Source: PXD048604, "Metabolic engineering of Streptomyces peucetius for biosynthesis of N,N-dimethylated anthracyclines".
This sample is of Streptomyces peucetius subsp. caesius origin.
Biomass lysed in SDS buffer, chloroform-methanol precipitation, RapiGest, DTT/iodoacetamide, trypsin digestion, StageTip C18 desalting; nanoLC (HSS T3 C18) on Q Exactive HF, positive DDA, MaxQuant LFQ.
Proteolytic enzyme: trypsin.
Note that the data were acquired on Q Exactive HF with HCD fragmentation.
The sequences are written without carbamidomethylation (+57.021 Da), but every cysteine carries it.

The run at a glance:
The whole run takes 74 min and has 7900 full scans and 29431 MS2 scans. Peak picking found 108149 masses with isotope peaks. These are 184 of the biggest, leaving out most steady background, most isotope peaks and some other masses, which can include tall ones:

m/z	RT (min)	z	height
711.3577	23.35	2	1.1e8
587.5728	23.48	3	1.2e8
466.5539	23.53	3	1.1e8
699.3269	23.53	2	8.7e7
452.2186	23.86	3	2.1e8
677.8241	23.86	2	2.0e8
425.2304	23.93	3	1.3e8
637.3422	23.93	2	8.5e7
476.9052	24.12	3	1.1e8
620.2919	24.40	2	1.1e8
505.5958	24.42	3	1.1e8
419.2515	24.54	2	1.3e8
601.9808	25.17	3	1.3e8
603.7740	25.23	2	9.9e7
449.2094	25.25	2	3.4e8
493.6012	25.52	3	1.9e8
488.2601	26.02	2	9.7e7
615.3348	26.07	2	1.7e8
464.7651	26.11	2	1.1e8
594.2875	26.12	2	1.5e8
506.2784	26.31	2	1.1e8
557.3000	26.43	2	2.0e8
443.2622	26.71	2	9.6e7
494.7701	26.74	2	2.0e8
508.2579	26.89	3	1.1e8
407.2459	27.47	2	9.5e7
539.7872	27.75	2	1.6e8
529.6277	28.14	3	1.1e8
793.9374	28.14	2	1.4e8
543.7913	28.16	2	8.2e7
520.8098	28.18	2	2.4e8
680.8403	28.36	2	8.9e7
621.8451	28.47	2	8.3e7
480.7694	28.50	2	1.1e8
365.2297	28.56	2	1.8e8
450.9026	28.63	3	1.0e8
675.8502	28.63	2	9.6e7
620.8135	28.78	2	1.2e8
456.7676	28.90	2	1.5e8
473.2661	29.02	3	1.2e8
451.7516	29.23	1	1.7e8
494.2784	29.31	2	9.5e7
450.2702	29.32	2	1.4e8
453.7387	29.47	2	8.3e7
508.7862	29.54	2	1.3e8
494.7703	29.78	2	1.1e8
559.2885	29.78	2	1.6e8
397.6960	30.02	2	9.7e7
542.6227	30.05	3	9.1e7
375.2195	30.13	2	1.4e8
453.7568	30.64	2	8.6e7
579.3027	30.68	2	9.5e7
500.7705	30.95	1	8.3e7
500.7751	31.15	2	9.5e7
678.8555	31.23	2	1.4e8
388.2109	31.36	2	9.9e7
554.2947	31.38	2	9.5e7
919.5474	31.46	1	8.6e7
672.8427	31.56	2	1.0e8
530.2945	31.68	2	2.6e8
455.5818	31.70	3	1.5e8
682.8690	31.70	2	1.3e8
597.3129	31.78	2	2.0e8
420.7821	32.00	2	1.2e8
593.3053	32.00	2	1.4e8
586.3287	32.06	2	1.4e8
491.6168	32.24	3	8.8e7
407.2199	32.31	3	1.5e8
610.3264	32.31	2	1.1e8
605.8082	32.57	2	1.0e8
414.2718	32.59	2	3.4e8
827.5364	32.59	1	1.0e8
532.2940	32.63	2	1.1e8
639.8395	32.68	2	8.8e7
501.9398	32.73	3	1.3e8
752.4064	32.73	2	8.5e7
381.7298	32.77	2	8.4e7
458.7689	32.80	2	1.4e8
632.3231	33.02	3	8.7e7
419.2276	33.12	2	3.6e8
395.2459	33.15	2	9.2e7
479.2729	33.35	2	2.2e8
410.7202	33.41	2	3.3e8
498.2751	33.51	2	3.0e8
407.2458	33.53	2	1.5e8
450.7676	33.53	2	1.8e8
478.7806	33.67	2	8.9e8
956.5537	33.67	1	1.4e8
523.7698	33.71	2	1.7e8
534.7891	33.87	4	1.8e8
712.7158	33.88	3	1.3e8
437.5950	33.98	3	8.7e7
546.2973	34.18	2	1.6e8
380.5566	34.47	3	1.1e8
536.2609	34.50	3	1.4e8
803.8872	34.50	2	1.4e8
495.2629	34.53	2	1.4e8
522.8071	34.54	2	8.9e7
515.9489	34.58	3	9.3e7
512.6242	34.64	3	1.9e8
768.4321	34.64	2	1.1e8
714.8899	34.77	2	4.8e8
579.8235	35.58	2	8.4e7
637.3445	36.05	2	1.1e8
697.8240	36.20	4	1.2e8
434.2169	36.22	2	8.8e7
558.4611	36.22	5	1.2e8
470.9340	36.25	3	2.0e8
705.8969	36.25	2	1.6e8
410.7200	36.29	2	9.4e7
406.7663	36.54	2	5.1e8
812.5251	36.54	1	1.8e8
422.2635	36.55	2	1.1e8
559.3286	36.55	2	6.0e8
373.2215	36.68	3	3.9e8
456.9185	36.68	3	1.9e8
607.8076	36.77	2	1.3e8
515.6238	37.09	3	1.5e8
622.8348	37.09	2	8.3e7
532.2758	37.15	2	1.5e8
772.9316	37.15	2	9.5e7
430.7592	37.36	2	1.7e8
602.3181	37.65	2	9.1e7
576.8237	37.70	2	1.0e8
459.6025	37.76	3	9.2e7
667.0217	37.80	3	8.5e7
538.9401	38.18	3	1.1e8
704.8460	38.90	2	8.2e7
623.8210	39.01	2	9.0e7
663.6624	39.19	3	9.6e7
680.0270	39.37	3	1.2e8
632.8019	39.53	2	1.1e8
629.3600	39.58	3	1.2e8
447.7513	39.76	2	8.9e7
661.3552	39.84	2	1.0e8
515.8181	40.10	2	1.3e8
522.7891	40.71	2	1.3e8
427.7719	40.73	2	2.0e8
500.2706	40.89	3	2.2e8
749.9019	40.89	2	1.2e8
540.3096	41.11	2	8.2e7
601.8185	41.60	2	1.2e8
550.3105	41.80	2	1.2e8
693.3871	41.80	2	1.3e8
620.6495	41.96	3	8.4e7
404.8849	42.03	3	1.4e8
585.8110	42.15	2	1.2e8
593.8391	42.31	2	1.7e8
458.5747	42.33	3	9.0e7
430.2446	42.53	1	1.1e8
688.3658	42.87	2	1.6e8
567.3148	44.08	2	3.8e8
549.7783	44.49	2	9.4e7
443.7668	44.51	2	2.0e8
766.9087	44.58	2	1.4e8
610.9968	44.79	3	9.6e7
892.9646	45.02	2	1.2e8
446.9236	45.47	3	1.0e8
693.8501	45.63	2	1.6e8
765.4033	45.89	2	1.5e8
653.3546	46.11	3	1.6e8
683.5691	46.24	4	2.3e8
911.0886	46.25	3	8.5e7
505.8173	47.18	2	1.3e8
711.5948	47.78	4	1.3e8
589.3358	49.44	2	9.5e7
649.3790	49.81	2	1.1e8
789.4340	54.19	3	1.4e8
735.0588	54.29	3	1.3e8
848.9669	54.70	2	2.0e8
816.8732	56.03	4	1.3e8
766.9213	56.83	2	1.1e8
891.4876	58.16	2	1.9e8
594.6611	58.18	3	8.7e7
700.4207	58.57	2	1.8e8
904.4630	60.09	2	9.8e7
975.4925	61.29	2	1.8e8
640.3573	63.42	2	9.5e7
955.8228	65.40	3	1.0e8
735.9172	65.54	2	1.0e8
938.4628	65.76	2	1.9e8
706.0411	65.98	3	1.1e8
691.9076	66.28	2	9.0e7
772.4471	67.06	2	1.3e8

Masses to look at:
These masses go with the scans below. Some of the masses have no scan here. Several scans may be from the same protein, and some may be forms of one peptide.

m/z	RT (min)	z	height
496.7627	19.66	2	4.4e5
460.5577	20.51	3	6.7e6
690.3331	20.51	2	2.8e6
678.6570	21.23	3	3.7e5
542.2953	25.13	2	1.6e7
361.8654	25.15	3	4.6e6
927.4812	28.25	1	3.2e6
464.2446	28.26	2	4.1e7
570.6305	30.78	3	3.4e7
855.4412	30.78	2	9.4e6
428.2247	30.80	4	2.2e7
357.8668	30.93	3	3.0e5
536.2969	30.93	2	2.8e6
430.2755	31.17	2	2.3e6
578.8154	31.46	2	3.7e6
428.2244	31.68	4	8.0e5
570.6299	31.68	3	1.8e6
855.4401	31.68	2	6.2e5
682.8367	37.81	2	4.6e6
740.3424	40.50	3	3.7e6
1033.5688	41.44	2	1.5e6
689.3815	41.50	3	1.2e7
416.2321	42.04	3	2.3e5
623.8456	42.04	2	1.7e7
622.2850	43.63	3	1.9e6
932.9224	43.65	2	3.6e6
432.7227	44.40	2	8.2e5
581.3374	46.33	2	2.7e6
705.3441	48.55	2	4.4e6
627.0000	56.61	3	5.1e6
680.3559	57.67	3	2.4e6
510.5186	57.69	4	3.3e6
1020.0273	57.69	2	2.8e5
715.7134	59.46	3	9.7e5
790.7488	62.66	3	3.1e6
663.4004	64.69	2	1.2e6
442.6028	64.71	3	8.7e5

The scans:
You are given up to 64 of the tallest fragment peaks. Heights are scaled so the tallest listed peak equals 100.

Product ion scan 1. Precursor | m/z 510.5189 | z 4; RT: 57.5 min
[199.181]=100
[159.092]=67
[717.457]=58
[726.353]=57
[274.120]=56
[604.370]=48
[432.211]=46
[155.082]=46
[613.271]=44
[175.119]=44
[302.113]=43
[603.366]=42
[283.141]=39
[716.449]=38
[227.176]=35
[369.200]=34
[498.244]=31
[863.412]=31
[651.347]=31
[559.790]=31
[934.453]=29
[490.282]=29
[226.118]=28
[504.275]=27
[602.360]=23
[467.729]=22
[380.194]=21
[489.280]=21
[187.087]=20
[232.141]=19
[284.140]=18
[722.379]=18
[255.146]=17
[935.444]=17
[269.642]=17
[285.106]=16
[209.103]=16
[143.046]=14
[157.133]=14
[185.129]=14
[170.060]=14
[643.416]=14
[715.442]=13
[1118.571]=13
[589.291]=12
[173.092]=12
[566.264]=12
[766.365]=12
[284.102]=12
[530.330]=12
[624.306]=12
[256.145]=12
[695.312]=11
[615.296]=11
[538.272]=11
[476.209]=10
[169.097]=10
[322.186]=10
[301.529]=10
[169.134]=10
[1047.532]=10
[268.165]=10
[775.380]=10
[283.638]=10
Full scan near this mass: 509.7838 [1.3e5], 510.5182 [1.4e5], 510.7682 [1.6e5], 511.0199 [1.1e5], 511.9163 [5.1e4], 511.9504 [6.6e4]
Putative IDs:
1. ILPGAGPWEALAHLDEHGR (confidence 99%)
Ions assigned: y1 175.119, y2 232.141, y3 369.200, y4 498.244, y5 613.271, y6 726.353, y7 863.412, y7 2+ 432.211, y8 934.453, y8 2+ 467.729, y9 1047.532, y10 1118.571, y10 2+ 559.790, y11 2+ 624.306, b2 227.176, a2 199.181, internal PGA 226.118, internal LPG 268.165, internal PGAG 283.141, internal LAH 322.186, internal PGAGP 380.194, immonium W 159.092

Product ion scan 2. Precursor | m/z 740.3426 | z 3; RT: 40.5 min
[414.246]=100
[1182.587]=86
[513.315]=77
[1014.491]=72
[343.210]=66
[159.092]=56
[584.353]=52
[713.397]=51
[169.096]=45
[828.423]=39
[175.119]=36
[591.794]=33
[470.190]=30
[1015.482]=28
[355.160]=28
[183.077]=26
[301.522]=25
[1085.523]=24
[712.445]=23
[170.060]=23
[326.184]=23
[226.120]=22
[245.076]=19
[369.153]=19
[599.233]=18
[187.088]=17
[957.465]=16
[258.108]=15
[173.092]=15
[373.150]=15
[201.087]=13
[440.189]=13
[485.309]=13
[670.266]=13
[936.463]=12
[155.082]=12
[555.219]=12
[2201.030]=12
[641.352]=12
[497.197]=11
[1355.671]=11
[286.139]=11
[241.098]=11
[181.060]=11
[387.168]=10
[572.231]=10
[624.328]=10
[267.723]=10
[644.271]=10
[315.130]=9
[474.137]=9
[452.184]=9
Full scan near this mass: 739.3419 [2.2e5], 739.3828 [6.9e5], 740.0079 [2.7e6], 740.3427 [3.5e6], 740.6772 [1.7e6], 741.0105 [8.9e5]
Putative IDs: unassigned

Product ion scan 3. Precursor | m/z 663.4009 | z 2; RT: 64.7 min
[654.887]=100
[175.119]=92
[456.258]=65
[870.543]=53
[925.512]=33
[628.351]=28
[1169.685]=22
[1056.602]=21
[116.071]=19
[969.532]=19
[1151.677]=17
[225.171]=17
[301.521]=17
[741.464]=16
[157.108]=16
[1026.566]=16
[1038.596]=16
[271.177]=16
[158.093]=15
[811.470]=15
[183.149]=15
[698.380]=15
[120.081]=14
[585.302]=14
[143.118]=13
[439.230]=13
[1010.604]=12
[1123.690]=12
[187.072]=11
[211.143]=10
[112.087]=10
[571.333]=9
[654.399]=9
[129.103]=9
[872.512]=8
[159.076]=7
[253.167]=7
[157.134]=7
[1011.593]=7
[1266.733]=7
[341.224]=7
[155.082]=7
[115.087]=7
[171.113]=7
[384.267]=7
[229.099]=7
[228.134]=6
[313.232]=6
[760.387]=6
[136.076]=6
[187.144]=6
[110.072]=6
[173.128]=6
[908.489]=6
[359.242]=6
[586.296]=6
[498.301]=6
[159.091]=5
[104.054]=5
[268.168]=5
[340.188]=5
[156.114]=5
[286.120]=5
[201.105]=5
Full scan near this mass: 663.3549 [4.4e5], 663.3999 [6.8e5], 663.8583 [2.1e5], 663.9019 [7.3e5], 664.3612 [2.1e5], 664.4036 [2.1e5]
Putative IDs:
1. RLADELLNLLR (confidence 99%)
Ions assigned: y1 175.119, y7 870.543, y9 1056.602, y10 1169.685, b4 456.258, b5 585.302, b6 698.380, b7 811.470, b8 925.512, b9 1038.596, b10 1151.677, y1-H2O 157.108, y1-NH3 158.093, y2-NH3 271.177, y3-NH3 384.267, y4-NH3 498.301, b2-NH3 253.167, b4-NH3 439.230, b8-NH3 908.489, a3 313.232, a9 1010.604, a10 1123.690, parent-H2O 2+ 654.399, parent-NH3 2+ 654.887, internal AD-CO 159.076, internal AD 187.072, internal LN 228.134, immonium R-NH3 112.087

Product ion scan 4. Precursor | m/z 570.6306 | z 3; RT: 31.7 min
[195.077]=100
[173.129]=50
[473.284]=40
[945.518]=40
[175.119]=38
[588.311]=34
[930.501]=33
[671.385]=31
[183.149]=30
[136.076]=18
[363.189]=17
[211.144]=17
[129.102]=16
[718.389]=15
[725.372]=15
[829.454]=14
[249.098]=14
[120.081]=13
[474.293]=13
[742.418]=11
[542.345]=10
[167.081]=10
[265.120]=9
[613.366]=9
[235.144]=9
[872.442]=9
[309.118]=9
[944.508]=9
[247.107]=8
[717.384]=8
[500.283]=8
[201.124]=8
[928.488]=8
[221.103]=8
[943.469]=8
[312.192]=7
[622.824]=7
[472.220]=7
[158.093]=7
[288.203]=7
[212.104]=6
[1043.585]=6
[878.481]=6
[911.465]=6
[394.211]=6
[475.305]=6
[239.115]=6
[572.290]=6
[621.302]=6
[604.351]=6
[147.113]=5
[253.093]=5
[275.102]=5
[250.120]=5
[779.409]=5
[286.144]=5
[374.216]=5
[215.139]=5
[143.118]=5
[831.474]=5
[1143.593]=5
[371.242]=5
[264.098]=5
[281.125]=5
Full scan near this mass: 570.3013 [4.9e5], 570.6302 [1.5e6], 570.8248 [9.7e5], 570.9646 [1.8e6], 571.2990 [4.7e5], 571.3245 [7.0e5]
Putative IDs:
1. TVQHTSLAFHDGLQR (confidence 99%)
Ions assigned: y1 175.119, y4 473.284, y5 588.311, y6 725.372, y6 2+ 363.189, y7 872.442, y8 943.469, y10 1143.593, y11 2+ 622.824, b2 201.124, y1-NH3 158.093, y5-NH3 2+ 286.144, a2 173.129, immonium F 120.081

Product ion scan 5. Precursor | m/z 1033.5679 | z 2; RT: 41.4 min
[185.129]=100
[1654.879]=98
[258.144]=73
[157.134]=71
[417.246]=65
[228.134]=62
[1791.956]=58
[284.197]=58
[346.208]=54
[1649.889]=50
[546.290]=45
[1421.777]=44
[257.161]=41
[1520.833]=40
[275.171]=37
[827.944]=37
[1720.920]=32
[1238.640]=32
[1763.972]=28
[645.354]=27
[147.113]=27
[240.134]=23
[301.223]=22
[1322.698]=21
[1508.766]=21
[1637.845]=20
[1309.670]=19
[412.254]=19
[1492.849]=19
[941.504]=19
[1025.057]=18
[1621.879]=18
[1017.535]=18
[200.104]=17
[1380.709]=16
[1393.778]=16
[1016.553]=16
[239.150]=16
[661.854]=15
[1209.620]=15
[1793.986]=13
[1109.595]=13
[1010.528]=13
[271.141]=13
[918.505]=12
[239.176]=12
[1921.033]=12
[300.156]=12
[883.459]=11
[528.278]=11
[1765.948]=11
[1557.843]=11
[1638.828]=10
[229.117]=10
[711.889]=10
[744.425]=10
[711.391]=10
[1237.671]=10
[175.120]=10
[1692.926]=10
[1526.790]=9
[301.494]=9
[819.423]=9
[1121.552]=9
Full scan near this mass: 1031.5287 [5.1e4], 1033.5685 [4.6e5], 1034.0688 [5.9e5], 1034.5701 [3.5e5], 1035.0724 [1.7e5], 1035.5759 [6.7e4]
Putative IDs:
1. AIVQPGGSVRDELVVEAAQK (confidence 99%)
Ions assigned: y1 147.113, y2 275.171, y3 346.208, y4 417.246, y5 546.290, y6 645.354, y7 744.425, y15 1557.843, y16 1654.879, y16 2+ 827.944, y18 2+ 941.504, b2 185.129, b3 284.197, b4 412.254, b12 1209.620, b13 1322.698, b13 2+ 661.854, b14 1421.777, b14 2+ 711.391, b15 1520.833, b16 1649.889, b17 1720.920, b18 1791.956, y2-H2O 257.161, y2-NH3 258.144, y5-H2O 528.278, y16-NH3 1637.845, y16-NH3 2+ 819.423, y17-NH3 2+ 883.459, a2 157.134, a14 1393.778, a15 1492.849, a17 1692.926, a18 1763.972, parent-NH3 2+ 1025.057, internal AQ 200.104, internal VQ 228.134, internal VE 229.117, internal AAQ 271.141, internal VEA 300.156, b14 2+ isotope 711.889

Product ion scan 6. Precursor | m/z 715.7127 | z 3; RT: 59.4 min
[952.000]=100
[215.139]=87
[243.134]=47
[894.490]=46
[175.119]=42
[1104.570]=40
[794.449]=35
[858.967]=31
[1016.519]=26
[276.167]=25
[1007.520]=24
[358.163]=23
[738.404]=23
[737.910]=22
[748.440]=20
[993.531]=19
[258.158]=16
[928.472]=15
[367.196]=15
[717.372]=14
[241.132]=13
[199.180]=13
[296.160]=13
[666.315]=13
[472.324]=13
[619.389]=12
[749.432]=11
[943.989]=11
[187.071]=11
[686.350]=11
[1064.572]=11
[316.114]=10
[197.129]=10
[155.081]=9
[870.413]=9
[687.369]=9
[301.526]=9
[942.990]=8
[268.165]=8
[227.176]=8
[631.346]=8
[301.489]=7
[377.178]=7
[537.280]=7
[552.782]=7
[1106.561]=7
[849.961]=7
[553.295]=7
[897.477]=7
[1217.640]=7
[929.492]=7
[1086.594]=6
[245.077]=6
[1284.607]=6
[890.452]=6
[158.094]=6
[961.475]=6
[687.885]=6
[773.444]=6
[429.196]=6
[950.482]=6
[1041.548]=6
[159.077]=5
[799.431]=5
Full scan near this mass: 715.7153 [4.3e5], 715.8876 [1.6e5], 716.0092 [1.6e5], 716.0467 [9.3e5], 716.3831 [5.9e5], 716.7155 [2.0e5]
Putative IDs:
1. LEDAELTRLPGSDEFALLR (confidence 99%)
Ions assigned: y1 175.119, y4 472.324, y5 619.389, y6 748.440, y8 950.482, y9 1007.520, y10 1104.570, y10 2+ 552.782, y11 1217.640, y12 2+ 687.369, y13 2+ 737.910, y14 2+ 794.449, y15 2+ 858.967, y16 2+ 894.490, y17 2+ 952.000, y18 2+ 1016.519, b2 243.134, b3 358.163, b4 429.196, b8 928.472, b9 1041.548, y1-NH3 158.094, y15-H2O 2+ 849.961, y17-H2O 2+ 942.990, a2 215.139, internal PG 155.081, internal DA-CO 159.077, internal DA 187.071, internal LL-CO 199.180, internal LL 227.176, internal ED 245.077, internal TR 258.158, internal LPG 268.165, internal EDA 316.114

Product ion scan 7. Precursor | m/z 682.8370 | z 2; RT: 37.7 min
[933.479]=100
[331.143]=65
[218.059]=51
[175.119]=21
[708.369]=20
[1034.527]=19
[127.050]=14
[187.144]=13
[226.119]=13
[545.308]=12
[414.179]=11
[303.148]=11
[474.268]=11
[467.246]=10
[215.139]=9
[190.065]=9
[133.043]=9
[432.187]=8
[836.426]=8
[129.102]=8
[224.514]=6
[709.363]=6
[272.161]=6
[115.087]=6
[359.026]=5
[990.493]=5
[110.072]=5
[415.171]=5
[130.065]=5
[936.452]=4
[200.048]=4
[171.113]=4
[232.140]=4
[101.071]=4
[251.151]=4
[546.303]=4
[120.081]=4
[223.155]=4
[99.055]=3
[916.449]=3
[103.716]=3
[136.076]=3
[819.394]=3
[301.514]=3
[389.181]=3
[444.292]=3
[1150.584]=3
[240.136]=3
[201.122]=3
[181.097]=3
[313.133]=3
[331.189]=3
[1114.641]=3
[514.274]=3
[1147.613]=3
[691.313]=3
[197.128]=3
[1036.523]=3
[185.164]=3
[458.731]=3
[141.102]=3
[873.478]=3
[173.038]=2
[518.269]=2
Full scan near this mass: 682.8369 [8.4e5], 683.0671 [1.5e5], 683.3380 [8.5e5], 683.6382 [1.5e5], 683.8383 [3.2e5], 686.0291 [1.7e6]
Putative IDs:
1. CGLTPQYAGLER (confidence 99%)
Source protein: Glutathione peroxidase (OGH68_04580, A0ABY6I1F9)
Ions assigned: y1 175.119, y4 474.268, y5 545.308, y6 708.369, y7 836.426, y8 933.479, y8 2+ 467.246, y9 1034.527, y10 1147.613, b2 218.059, b3 331.143, b4 432.187, y7-NH3 819.394, y8-NH3 916.449, y8-NH3 2+ 458.731, b2-H2O 200.048, b3-H2O 313.133, b4-H2O 414.179, a1 133.043, a2 190.065, a3 303.148, internal GL 171.113, internal LT-CO 187.144, internal LT-H2O 197.128, internal LT 215.139, internal PQ 226.119, internal GLT 272.161, internal PQY 389.181, immonium Q 101.071, immonium Y 136.076

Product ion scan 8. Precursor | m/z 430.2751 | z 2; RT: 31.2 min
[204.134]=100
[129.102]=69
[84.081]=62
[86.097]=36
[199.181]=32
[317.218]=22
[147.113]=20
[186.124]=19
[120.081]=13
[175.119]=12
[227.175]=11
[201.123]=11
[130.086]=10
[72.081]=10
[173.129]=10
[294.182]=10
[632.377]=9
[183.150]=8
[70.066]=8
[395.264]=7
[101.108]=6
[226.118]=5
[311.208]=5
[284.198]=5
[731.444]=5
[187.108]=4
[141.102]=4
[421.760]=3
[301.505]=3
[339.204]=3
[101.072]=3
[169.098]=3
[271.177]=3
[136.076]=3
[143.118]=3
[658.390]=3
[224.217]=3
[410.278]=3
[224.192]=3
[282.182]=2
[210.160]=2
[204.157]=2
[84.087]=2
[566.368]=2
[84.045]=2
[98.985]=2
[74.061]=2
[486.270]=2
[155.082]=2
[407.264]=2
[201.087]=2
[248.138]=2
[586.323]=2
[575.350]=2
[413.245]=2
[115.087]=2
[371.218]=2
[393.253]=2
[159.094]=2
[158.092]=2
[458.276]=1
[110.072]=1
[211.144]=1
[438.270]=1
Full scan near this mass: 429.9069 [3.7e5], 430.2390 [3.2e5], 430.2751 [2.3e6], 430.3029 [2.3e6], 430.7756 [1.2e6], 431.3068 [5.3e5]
Putative IDs:
1. KVGPALFK (confidence 99%)
Source protein: VTT domain-containing protein (OGH68_20375, A0ABY6I9B7)
Ions assigned: y1 147.113, y2 294.182, y3 407.264, y5 575.350, y6 632.377, y7 731.444, b6 566.368, y1-H2O 129.102, y1-NH3 130.086, b2-H2O 210.160, b2-NH3 211.144, a1 101.108, parent-NH3 2+ 421.760, internal GPA 226.118, internal PAL 282.182, internal GPAL 339.204, immonium P 70.066, immonium V 72.081, immonium K-NH3 84.081, immonium L/I 86.097, immonium F 120.081

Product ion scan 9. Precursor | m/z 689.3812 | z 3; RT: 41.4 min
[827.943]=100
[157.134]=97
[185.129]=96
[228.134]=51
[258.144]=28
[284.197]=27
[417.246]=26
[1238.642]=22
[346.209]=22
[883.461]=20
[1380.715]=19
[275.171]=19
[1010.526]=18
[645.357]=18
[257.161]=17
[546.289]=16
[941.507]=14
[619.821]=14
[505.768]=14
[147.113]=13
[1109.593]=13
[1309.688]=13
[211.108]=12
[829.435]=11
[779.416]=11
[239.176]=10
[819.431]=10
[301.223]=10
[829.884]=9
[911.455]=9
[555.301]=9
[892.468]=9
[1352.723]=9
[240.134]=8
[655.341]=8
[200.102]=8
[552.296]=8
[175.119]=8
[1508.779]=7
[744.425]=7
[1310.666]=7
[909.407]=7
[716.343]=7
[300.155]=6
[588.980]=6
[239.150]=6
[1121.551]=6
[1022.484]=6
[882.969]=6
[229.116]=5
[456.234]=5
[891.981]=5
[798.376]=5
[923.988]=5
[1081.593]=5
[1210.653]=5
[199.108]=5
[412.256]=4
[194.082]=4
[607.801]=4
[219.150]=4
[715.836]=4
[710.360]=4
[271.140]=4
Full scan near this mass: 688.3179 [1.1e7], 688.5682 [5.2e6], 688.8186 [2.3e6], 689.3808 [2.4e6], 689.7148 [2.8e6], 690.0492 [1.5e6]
The same neutral mass as scan 5, in a different charge state and at about the same time. Shared peaks include scan 5's y2, y3, y4, y5, y6, y7, y16 2+ and y18 2+.
Putative IDs:
1. AIVQPGGSVRDELVVEAAQK (confidence 99%)
Ions assigned: y1 147.113, y2 275.171, y3 346.209, y4 417.246, y5 546.289, y6 645.357, y7 744.425, y15 2+ 779.416, y16 2+ 827.943, y18 2+ 941.507, b2 185.129, b3 284.197, b4 412.256, y2-H2O 257.161, y2-NH3 258.144, y16-NH3 2+ 819.431, y17-H2O 2+ 882.969, y17-NH3 2+ 883.461, a2 157.134, internal AQ 200.102, internal VQ 228.134, internal AAQ 271.140, internal VEA 300.155

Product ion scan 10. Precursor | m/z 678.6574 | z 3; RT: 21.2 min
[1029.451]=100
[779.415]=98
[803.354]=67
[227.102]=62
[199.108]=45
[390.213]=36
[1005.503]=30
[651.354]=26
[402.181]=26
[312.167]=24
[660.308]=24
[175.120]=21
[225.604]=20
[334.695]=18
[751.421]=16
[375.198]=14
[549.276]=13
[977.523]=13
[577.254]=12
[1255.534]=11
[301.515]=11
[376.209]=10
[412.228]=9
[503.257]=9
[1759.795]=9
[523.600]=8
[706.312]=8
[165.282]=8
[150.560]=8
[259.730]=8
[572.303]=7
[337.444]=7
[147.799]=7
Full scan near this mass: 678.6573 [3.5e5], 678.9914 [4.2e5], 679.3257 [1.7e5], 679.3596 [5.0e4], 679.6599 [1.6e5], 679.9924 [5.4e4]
Putative IDs:
1. PSARPAAQPEPEPESDAER (confidence 99%)
Ions assigned: y1 175.120, y3 375.198, y5 577.254, y6 706.312, y7 803.354, y7 2+ 402.181, y9 1029.451, y11 1255.534, b4 412.228, b7 651.354, b8 779.415, b8 2+ 390.213, b10 1005.503, b10 2+ 503.257, a8 751.421, internal PE-CO 199.108, internal PE 227.102

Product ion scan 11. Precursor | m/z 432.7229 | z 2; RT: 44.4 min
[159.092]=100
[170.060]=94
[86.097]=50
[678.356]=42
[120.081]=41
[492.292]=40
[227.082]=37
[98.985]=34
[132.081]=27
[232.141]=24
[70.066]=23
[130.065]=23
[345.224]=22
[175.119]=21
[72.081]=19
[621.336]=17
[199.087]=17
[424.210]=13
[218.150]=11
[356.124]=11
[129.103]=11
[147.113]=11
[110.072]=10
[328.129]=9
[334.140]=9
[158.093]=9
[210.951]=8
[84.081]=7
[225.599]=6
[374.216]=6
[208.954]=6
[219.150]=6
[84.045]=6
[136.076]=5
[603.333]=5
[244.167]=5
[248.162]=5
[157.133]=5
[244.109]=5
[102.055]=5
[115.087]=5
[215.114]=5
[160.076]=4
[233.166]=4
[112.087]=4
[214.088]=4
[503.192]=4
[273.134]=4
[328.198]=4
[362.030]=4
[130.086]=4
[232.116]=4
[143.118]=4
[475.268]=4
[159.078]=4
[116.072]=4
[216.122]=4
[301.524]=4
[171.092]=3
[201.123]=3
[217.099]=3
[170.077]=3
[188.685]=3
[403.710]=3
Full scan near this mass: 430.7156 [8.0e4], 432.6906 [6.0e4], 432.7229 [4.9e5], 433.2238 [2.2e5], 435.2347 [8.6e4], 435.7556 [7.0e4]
Putative IDs:
1. WGEFLGR (confidence 99%)
Ions assigned: y1 175.119, y2 232.141, y3 345.224, y4 492.292, y5 621.336, y6 678.356, b2 244.109, y1-NH3 158.093, y2-NH3 215.114, y3-NH3 328.198, y4-NH3 475.268, parent-NH3 2+ 424.210, internal GEF 334.140, immonium E-H2O 84.045, immonium L/I 86.097, immonium E 102.055, immonium R-NH3 112.087, immonium F 120.081, immonium W 159.092

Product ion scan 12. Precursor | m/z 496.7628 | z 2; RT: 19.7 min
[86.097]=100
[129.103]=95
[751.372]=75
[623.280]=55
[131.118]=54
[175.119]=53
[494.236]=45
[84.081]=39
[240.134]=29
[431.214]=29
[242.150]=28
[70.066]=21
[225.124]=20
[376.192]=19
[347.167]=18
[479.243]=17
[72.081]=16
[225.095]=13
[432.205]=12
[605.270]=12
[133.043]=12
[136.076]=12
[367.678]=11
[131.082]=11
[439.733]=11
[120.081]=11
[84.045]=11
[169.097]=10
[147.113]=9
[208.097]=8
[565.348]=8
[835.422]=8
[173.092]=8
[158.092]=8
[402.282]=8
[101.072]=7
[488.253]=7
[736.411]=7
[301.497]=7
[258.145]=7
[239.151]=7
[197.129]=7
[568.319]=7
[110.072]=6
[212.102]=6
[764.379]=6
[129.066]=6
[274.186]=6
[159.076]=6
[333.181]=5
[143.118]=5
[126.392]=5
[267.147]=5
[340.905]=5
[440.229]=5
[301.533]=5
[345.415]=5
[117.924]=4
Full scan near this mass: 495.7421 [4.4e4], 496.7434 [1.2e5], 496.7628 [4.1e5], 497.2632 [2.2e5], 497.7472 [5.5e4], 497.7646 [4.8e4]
Putative IDs:
1. LQKEFGDR (confidence 99%)
Source protein: Glutathione peroxidase (OGH68_04580, A0ABY6I1F9)
Ions assigned: y1 175.119, y3 347.167, y4 494.236, y5 623.280, y6 751.372, y6 2+ 376.192, b2 242.150, y1-NH3 158.092, y5-H2O 605.270, y6-NH3 2+ 367.678, y7-H2O 2+ 431.214, b2-NH3 225.124, parent-NH3 2+ 488.253, internal KE-H2O 240.134, internal KE 258.145, immonium E-H2O 84.045, immonium K-NH3 84.081, immonium L/I 86.097, immonium Q 101.072, immonium F 120.081

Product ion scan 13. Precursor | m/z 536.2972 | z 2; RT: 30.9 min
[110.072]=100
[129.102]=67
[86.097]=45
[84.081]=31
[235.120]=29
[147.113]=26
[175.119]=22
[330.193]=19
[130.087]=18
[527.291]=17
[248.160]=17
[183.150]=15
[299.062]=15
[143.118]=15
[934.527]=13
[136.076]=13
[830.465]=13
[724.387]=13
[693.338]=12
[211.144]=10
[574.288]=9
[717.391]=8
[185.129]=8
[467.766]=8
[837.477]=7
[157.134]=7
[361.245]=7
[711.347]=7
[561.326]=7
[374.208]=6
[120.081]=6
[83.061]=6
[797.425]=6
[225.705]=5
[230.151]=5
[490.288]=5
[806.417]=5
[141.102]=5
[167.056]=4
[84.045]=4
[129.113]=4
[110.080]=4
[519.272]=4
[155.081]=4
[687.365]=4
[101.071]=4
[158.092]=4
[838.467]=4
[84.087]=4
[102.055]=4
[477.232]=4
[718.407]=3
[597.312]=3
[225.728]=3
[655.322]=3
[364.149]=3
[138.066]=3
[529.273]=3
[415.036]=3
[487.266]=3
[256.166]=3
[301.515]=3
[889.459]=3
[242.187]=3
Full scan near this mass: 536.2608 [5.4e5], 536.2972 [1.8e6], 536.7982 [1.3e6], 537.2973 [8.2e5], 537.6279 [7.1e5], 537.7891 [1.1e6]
Putative IDs:
1. HPLYAELTK (confidence 99%)
Source protein: Glutathione peroxidase (OGH68_04580, A0ABY6I1F9)
Ions assigned: y1 147.113, y2 248.160, y3 361.245, y4 490.288, y5 561.326, y6 724.387, y7 837.477, y8 934.527, y8 2+ 467.766, b2 235.120, b6 711.347, y1-H2O 129.102, y1-NH3 130.087, y2-H2O 230.151, b3-H2O 330.193, b6-H2O 693.338, b7-H2O 806.417, parent-H2O 2+ 527.291, internal PL-CO 183.150, internal PL 211.144, internal YAE 364.149, internal PLY 374.208, internal LYAE 477.232, internal PLYAE 574.288, immonium E-H2O 84.045, immonium K-NH3 84.081, immonium L/I 86.097, immonium E 102.055, immonium H 110.072, immonium Y 136.076

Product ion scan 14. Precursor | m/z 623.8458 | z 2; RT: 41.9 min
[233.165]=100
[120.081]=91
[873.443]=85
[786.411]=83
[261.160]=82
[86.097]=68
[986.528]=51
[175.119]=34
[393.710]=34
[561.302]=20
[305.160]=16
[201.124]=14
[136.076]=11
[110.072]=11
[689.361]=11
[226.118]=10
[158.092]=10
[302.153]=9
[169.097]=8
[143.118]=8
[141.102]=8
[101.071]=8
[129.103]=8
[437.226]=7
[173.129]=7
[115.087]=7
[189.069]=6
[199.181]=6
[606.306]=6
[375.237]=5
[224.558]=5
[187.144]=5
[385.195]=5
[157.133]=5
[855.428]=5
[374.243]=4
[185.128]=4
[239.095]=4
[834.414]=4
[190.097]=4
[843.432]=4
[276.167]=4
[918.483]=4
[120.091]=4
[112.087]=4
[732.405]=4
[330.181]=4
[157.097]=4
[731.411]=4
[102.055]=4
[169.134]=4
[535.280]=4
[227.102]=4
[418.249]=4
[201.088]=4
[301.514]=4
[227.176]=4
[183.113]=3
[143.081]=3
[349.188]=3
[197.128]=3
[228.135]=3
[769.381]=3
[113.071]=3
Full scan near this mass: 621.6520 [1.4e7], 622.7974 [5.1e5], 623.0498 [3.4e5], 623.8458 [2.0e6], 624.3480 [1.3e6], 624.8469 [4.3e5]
Putative IDs:
1. FLISPQGEVTR (confidence 99%)
Source protein: Glutathione peroxidase (OGH68_04580, A0ABY6I1F9)
Ions assigned: y1 175.119, y2 276.167, y3 375.237, y5 561.302, y6 689.361, y7 786.411, y7 2+ 393.710, y8 873.443, y8 2+ 437.226, y9 986.528, b2 261.160, b3 374.243, y1-NH3 158.092, y7-NH3 769.381, y7-NH3 2+ 385.195, b8-NH3 855.428, a2 233.165, internal IS-CO 173.129, internal IS-H2O 183.113, internal LI-CO 199.181, internal IS 201.124, internal PQ 226.118, internal LI 227.176, immonium L/I 86.097, immonium Q 101.071, immonium E 102.055, immonium R-NH3 112.087, immonium F 120.081

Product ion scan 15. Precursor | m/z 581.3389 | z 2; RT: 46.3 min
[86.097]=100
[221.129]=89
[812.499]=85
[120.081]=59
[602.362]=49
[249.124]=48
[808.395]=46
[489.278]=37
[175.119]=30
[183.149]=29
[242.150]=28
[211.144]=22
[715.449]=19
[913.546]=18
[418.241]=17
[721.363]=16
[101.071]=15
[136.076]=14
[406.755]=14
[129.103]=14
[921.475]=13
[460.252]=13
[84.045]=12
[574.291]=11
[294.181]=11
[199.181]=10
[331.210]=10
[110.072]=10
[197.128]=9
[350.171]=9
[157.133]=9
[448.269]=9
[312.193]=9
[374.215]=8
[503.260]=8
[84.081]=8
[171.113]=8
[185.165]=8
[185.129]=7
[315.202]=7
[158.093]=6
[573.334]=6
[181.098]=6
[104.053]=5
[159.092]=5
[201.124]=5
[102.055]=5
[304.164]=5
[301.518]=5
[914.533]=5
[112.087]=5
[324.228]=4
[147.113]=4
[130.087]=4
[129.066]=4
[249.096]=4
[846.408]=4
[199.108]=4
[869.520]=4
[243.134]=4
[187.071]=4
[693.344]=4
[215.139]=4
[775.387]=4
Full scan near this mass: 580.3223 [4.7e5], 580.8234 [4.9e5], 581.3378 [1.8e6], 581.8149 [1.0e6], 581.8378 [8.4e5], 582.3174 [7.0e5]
Putative IDs:
1. TFTPIIAGVSR (confidence 99%)
Source protein: VTT domain-containing protein (OGH68_20375, A0ABY6I9B7)
Ions assigned: y1 175.119, y4 418.241, y5 489.278, y6 602.362, y7 715.449, y8 812.499, y8 2+ 406.755, y9 913.546, b2 249.124, b3 350.171, y1-NH3 158.093, y9-H2O 2+ 448.269, a2 221.129, internal AG-CO 101.071, internal AG 129.066, internal IA-CO 157.133, internal TP-CO 171.113, internal TP-H2O 181.098, internal PI-CO 183.149, internal IA 185.129, internal TP 199.108, internal PI 211.144, internal IAG 242.150, internal TPI-H2O 294.181, internal TPI 312.193, internal PII 324.228, immonium L/I 86.097, immonium R-NH3 112.087, immonium F 120.081

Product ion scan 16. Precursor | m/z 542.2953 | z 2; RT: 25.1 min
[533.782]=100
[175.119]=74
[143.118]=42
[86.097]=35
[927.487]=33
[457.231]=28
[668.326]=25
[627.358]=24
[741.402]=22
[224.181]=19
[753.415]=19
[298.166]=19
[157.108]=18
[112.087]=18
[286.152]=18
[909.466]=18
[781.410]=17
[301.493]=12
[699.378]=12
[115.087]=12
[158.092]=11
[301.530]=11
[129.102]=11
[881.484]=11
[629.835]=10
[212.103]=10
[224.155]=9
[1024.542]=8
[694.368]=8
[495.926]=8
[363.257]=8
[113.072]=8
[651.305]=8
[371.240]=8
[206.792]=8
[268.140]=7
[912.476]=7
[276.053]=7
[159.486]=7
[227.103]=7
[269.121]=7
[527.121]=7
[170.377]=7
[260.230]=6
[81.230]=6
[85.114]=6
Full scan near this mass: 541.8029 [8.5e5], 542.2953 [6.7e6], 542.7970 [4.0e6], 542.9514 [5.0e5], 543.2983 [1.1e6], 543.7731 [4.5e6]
Putative IDs:
1. RWNPNIQR (confidence 99%)
Source protein: Large ribosomal subunit protein bL28 (rpmB, A0ABY6ICA8)
Ions assigned: y1 175.119, y5 627.358, y6 741.402, y7 927.487, b3 457.231, b5 668.326, b6 781.410, b7 909.466, y1-H2O 157.108, y1-NH3 158.092, y2-NH3 286.152, b5-NH3 651.305, a6 753.415, parent-NH3 2+ 533.782, internal NP 212.103, immonium L/I 86.097, immonium R-NH3 112.087

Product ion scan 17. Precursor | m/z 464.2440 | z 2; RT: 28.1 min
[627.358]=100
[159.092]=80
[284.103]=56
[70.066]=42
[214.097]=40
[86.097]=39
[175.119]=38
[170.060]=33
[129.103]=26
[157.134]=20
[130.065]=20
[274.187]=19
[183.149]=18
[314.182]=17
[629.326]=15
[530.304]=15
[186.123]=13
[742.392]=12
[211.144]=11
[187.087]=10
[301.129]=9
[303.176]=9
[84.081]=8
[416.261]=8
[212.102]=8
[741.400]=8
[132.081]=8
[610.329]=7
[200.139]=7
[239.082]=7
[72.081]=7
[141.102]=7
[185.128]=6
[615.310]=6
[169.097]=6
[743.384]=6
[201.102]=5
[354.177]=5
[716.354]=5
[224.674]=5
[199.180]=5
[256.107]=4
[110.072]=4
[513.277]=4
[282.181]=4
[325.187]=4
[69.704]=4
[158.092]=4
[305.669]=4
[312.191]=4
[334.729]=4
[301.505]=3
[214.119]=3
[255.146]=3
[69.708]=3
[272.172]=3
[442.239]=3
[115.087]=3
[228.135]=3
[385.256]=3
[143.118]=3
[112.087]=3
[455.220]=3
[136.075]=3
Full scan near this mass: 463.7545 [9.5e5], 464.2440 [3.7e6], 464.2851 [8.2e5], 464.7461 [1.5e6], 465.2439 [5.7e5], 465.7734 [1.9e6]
Compared with scan 16, the neutral mass is about 156.10 Da lighter. Shared peaks include that scan's y1, y5 and y6. Shifted by that mass: scan 16's b3 to 301.129 (b2 here).
Putative IDs:
1. WNPNIQR (confidence 99%)
Source protein: Large ribosomal subunit protein bL28 (rpmB, A0ABY6ICA8)
Ions assigned: y1 175.119, y2 303.176, y3 416.261, y4 530.304, y5 627.358, y5 2+ 314.182, y6 741.400, b2 301.129, y1-NH3 158.092, y4-NH3 513.277, y5-NH3 610.329, y5-NH3 2+ 305.669, b2-NH3 284.103, internal NI-CO 200.139, internal NP 212.102, internal NI 228.135, internal PNI 325.187, immonium P 70.066, immonium L/I 86.097, immonium R-NH3 112.087, immonium W 159.092

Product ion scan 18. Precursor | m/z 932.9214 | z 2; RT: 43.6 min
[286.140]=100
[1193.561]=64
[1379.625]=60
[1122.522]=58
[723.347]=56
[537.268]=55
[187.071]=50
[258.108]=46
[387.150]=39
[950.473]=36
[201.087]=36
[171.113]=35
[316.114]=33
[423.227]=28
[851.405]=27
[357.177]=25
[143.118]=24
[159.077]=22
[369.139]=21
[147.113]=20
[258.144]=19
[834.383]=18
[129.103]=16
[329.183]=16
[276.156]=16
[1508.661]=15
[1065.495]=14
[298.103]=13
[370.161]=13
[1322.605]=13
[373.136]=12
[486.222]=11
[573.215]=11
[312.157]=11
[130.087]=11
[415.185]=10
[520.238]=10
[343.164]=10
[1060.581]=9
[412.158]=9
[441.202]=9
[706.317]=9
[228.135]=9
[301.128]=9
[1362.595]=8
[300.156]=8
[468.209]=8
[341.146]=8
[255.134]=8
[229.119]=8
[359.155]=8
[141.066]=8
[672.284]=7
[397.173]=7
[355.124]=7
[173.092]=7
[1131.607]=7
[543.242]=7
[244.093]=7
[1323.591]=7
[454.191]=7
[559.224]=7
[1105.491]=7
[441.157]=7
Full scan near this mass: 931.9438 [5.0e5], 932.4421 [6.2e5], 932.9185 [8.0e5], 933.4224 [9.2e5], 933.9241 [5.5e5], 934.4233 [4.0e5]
Putative IDs:
1. VADAEGEAGDVQWNFEK (confidence 99%)
Source protein: Glutathione peroxidase (OGH68_04580, A0ABY6I1F9)
Ions assigned: y1 147.113, y2 276.156, y3 423.227, y4 537.268, y5 723.347, y6 851.405, y7 950.473, y8 1065.495, y9 1122.522, y10 1193.561, y11 1322.605, y12 1379.625, y13 1508.661, b2 171.113, b3 286.140, b4 357.177, b5 486.222, b6 543.242, b7 672.284, y1-H2O 129.103, y1-NH3 130.087, y4-NH3 520.238, y5-NH3 706.317, y6-NH3 834.383, y9-NH3 1105.491, y12-NH3 1362.595, b5-H2O 468.209, a2 143.118, a3 258.144, a4 329.183, internal AD-CO 159.077, internal AE-CO 173.092, internal AD 187.071, internal AE 201.087, internal VQ 228.135, internal AGD 244.093, internal ADA 258.108, internal DAE-H2O 298.103, internal WN 301.128, internal DAE 316.114, internal DVQ 343.164, internal DAEG 373.136, internal ADAE 387.150

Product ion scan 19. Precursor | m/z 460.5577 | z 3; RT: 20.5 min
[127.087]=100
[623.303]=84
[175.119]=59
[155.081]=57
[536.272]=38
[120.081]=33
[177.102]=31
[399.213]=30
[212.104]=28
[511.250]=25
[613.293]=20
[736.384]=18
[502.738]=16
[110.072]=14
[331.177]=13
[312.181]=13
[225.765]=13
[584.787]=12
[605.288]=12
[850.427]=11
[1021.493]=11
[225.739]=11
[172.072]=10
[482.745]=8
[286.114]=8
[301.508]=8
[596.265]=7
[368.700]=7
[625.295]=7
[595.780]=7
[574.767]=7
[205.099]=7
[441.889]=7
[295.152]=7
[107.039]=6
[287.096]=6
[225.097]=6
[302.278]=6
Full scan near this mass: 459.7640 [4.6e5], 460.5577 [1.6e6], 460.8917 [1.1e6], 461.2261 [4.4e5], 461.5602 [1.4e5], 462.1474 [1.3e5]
Putative IDs:
1. GPGFGNNISHSHR (confidence 99%)
Source protein: Large ribosomal subunit protein bL28 (rpmB, A0ABY6ICA8)
Ions assigned: y1 175.119, y2 312.181, y3 399.213, y4 536.272, y5 623.303, y6 736.384, y6 2+ 368.700, y7 850.427, y8 2+ 482.745, y9 1021.493, y9 2+ 511.250, y10 2+ 584.787, y11 2+ 613.293, b2 155.081, b3 212.104, y2-NH3 295.152, y5-H2O 605.288, y9-NH3 2+ 502.738, a2 127.087, internal GN 172.072, internal GF-CO 177.102, internal GF 205.099, internal SH 225.097, internal GNN 286.114, immonium H 110.072, immonium F 120.081

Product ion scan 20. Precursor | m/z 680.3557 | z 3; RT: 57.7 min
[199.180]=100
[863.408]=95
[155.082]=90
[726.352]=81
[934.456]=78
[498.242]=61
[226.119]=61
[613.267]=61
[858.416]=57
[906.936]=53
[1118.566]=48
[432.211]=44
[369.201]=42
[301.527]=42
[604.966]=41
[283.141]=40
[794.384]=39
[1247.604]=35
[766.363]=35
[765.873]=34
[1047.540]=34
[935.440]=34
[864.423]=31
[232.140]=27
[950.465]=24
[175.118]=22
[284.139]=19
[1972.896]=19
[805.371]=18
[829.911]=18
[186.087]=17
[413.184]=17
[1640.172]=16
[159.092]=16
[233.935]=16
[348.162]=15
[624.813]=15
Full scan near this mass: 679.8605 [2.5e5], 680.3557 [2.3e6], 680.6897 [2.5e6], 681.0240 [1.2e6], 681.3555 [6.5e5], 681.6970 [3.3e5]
Same neutral mass as scan 1, at another charge and at about the same time. The peaks in common include that scan's y4, y5, y6, y7, y7 2+, y8, y9 and y10.
Putative IDs:
1. ILPGAGPWEALAHLDEHGR (confidence 99%)
Ions assigned: y1 175.118, y2 232.140, y3 369.201, y4 498.242, y5 613.267, y6 726.352, y7 863.408, y7 2+ 432.211, y8 934.456, y9 1047.540, y10 1118.566, y11 1247.604, y13 2+ 765.873, y14 2+ 794.384, y15 2+ 829.911, y16 2+ 858.416, y17 2+ 906.936, y17 3+ 604.966, a2 199.180, internal PG 155.082, internal GAG 186.087, internal PGA 226.119, internal PGAG 283.141, internal PW 284.139, internal PWE 413.184, immonium W 159.092

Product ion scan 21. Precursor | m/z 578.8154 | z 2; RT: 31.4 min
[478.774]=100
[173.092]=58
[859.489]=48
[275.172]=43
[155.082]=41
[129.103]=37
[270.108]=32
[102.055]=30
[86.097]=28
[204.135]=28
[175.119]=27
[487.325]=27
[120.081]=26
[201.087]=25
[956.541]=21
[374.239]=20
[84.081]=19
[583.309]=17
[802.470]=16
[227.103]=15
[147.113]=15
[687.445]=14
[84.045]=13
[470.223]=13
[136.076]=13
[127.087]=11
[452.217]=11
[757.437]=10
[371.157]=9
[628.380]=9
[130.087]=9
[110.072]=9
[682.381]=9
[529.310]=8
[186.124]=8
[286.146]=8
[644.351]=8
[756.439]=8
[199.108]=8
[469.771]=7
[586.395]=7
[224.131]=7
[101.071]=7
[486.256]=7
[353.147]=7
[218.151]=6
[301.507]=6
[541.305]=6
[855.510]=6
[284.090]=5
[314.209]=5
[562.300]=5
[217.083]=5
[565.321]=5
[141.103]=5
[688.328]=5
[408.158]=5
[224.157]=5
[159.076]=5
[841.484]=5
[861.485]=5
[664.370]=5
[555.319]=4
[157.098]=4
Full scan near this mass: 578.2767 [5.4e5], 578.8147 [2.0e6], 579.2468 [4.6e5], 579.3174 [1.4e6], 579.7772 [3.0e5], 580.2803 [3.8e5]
Putative IDs:
1. AEPGDTVLVAGK (confidence 99%)
Ions assigned: y1 147.113, y2 204.135, y3 275.172, y4 374.239, y5 487.325, y6 586.395, y7 687.445, y8 802.470, y9 859.489, y10 956.541, y10 2+ 478.774, b2 201.087, y1-H2O 129.103, y1-NH3 130.087, y2-H2O 186.124, y9-H2O 841.484, y10-H2O 2+ 469.771, a2 173.092, internal PG-CO 127.087, internal PG 155.082, internal EP-CO 199.108, internal DT 217.083, internal EP 227.103, internal PGD 270.108, internal TVL 314.209, internal PGDT 371.157, internal PGDTV 470.223, internal PGDTVL 583.309, immonium E-H2O 84.045, immonium K-NH3 84.081, immonium L/I 86.097, immonium E 102.055

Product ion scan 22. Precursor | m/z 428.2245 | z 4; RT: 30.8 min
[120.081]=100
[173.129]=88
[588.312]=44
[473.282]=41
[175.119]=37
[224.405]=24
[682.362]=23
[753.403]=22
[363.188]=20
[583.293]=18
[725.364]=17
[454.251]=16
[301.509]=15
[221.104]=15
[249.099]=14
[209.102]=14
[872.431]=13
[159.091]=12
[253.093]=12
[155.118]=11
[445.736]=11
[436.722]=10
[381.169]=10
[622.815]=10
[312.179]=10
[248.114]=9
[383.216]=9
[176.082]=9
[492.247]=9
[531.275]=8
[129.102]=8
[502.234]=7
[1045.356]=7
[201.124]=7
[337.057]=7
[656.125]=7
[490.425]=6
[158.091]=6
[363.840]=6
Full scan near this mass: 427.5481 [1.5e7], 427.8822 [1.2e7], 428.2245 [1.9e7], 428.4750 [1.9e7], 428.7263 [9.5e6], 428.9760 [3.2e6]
Same neutral mass as scan 4, at another charge. Recurring here: that scan's b2, y1, y4, y5, y6, y6 2+, y7 and y11 2+.
Putative IDs:
1. TVQHTSLAFHDGLQR (confidence 99%)
Ions assigned: y1 175.119, y4 473.282, y5 588.312, y6 725.364, y6 2+ 363.188, y7 872.431, y7 2+ 436.722, y11 2+ 622.815, b2 201.124, y1-NH3 158.091, a2 173.129, internal HD 253.093, immonium F 120.081

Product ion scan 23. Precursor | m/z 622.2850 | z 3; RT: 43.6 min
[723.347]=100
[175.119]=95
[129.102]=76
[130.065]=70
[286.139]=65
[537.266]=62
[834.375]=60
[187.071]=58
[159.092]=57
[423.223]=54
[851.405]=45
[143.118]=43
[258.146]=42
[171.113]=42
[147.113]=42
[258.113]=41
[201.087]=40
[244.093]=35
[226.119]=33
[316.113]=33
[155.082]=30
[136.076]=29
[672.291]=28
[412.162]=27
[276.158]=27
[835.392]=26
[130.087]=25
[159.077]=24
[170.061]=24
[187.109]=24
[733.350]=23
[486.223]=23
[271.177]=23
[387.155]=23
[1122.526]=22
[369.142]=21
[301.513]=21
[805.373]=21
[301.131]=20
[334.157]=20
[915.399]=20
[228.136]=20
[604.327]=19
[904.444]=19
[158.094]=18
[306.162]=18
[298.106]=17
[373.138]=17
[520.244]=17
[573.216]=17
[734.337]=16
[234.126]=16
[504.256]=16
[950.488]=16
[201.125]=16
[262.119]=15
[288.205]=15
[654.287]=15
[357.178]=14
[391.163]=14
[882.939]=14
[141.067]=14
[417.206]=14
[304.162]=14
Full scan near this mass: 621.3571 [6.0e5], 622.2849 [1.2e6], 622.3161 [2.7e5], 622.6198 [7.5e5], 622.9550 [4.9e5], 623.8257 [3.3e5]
Same neutral mass as scan 18, in a different charge state and at about the same time. Shared peaks include that scan's b7, y1, y2, y3, y4, y5, y6 and y9.
Putative IDs:
1. VADAEGEAGDVQWNFEK (confidence 99%)
Source protein: Glutathione peroxidase (OGH68_04580, A0ABY6I1F9)
Ions assigned: y1 147.113, y2 276.158, y3 423.223, y4 537.266, y5 723.347, y6 851.405, y9 1122.526, b2 171.113, b3 286.139, b4 357.178, b5 486.223, b7 672.291, y1-H2O 129.102, y1-NH3 130.087, y4-NH3 520.244, y6-NH3 834.375, y6-H2O 2+ 417.206, a2 143.118, a3 258.146, internal AD-CO 159.077, internal AD 187.071, internal AE 201.087, internal VQ 228.136, internal NF-CO 234.126, internal AGD 244.093, internal NF 262.119, internal DAE-H2O 298.106, internal WN 301.131, internal DAE 316.113, internal DAEG 373.138, internal NFE 391.163, immonium W 159.092

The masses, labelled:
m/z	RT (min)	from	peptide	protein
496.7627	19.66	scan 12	LQKEFGDR	Glutathione peroxidase (A0ABY6I1F9)
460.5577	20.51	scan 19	GPGFGNNISHSHR	rpmB
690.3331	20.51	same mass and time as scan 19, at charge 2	GPGFGNNISHSHR	rpmB
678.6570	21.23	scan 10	PSARPAAQPEPEPESDAER	-
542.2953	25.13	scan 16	RWNPNIQR	rpmB
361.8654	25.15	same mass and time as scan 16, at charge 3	RWNPNIQR	rpmB
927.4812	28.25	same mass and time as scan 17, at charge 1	WNPNIQR	rpmB
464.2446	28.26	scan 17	WNPNIQR	rpmB
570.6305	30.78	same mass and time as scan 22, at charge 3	TVQHTSLAFHDGLQR	-
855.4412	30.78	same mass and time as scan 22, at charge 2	TVQHTSLAFHDGLQR	-
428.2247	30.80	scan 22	TVQHTSLAFHDGLQR	-
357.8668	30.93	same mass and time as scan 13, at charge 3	HPLYAELTK	Glutathione peroxidase (A0ABY6I1F9)
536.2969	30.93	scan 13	HPLYAELTK	Glutathione peroxidase (A0ABY6I1F9)
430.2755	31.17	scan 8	KVGPALFK	VTT domain-containing protein (A0ABY6I9B7)
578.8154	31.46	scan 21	AEPGDTVLVAGK	-
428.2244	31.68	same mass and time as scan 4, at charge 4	TVQHTSLAFHDGLQR	-
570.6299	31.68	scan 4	TVQHTSLAFHDGLQR	-
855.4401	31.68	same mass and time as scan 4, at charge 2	TVQHTSLAFHDGLQR	-
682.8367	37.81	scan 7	CGLTPQYAGLER	Glutathione peroxidase (A0ABY6I1F9)
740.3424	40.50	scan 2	no label	-
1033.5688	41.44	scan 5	AIVQPGGSVRDELVVEAAQK	-
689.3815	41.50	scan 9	AIVQPGGSVRDELVVEAAQK	-
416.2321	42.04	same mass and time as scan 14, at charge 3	FLISPQGEVTR	Glutathione peroxidase (A0ABY6I1F9)
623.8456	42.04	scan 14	FLISPQGEVTR	Glutathione peroxidase (A0ABY6I1F9)
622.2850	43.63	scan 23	VADAEGEAGDVQWNFEK	Glutathione peroxidase (A0ABY6I1F9)
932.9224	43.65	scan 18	VADAEGEAGDVQWNFEK	Glutathione peroxidase (A0ABY6I1F9)
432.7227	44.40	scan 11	WGEFLGR	-
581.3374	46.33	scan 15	TFTPIIAGVSR	VTT domain-containing protein (A0ABY6I9B7)
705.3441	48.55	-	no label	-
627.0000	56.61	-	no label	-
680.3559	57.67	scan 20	ILPGAGPWEALAHLDEHGR	-
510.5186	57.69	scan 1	ILPGAGPWEALAHLDEHGR	-
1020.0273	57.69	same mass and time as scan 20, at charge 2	ILPGAGPWEALAHLDEHGR	-
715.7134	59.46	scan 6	LEDAELTRLPGSDEFALLR	-
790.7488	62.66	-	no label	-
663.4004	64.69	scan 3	RLADELLNLLR	-
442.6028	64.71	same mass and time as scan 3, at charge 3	RLADELLNLLR	-

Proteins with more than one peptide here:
- Scans 7, 12, 13, 14, 18 and 23: 5 peptides of Glutathione peroxidase (OGH68_04580, A0ABY6I1F9). These scans cover residues 35-54 and 103-139 of its 161 residues.
- Scans 8 and 15: 2 peptides of VTT domain-containing protein (OGH68_20375, A0ABY6I9B7). These scans cover residues 87-94 and 132-142 of its 233 residues.
- Scans 16, 17 and 19: 3 peptides of Large ribosomal subunit protein bL28 (rpmB, A0ABY6ICA8). These scans cover residues 11-23 and 28-35 of its 61 residues.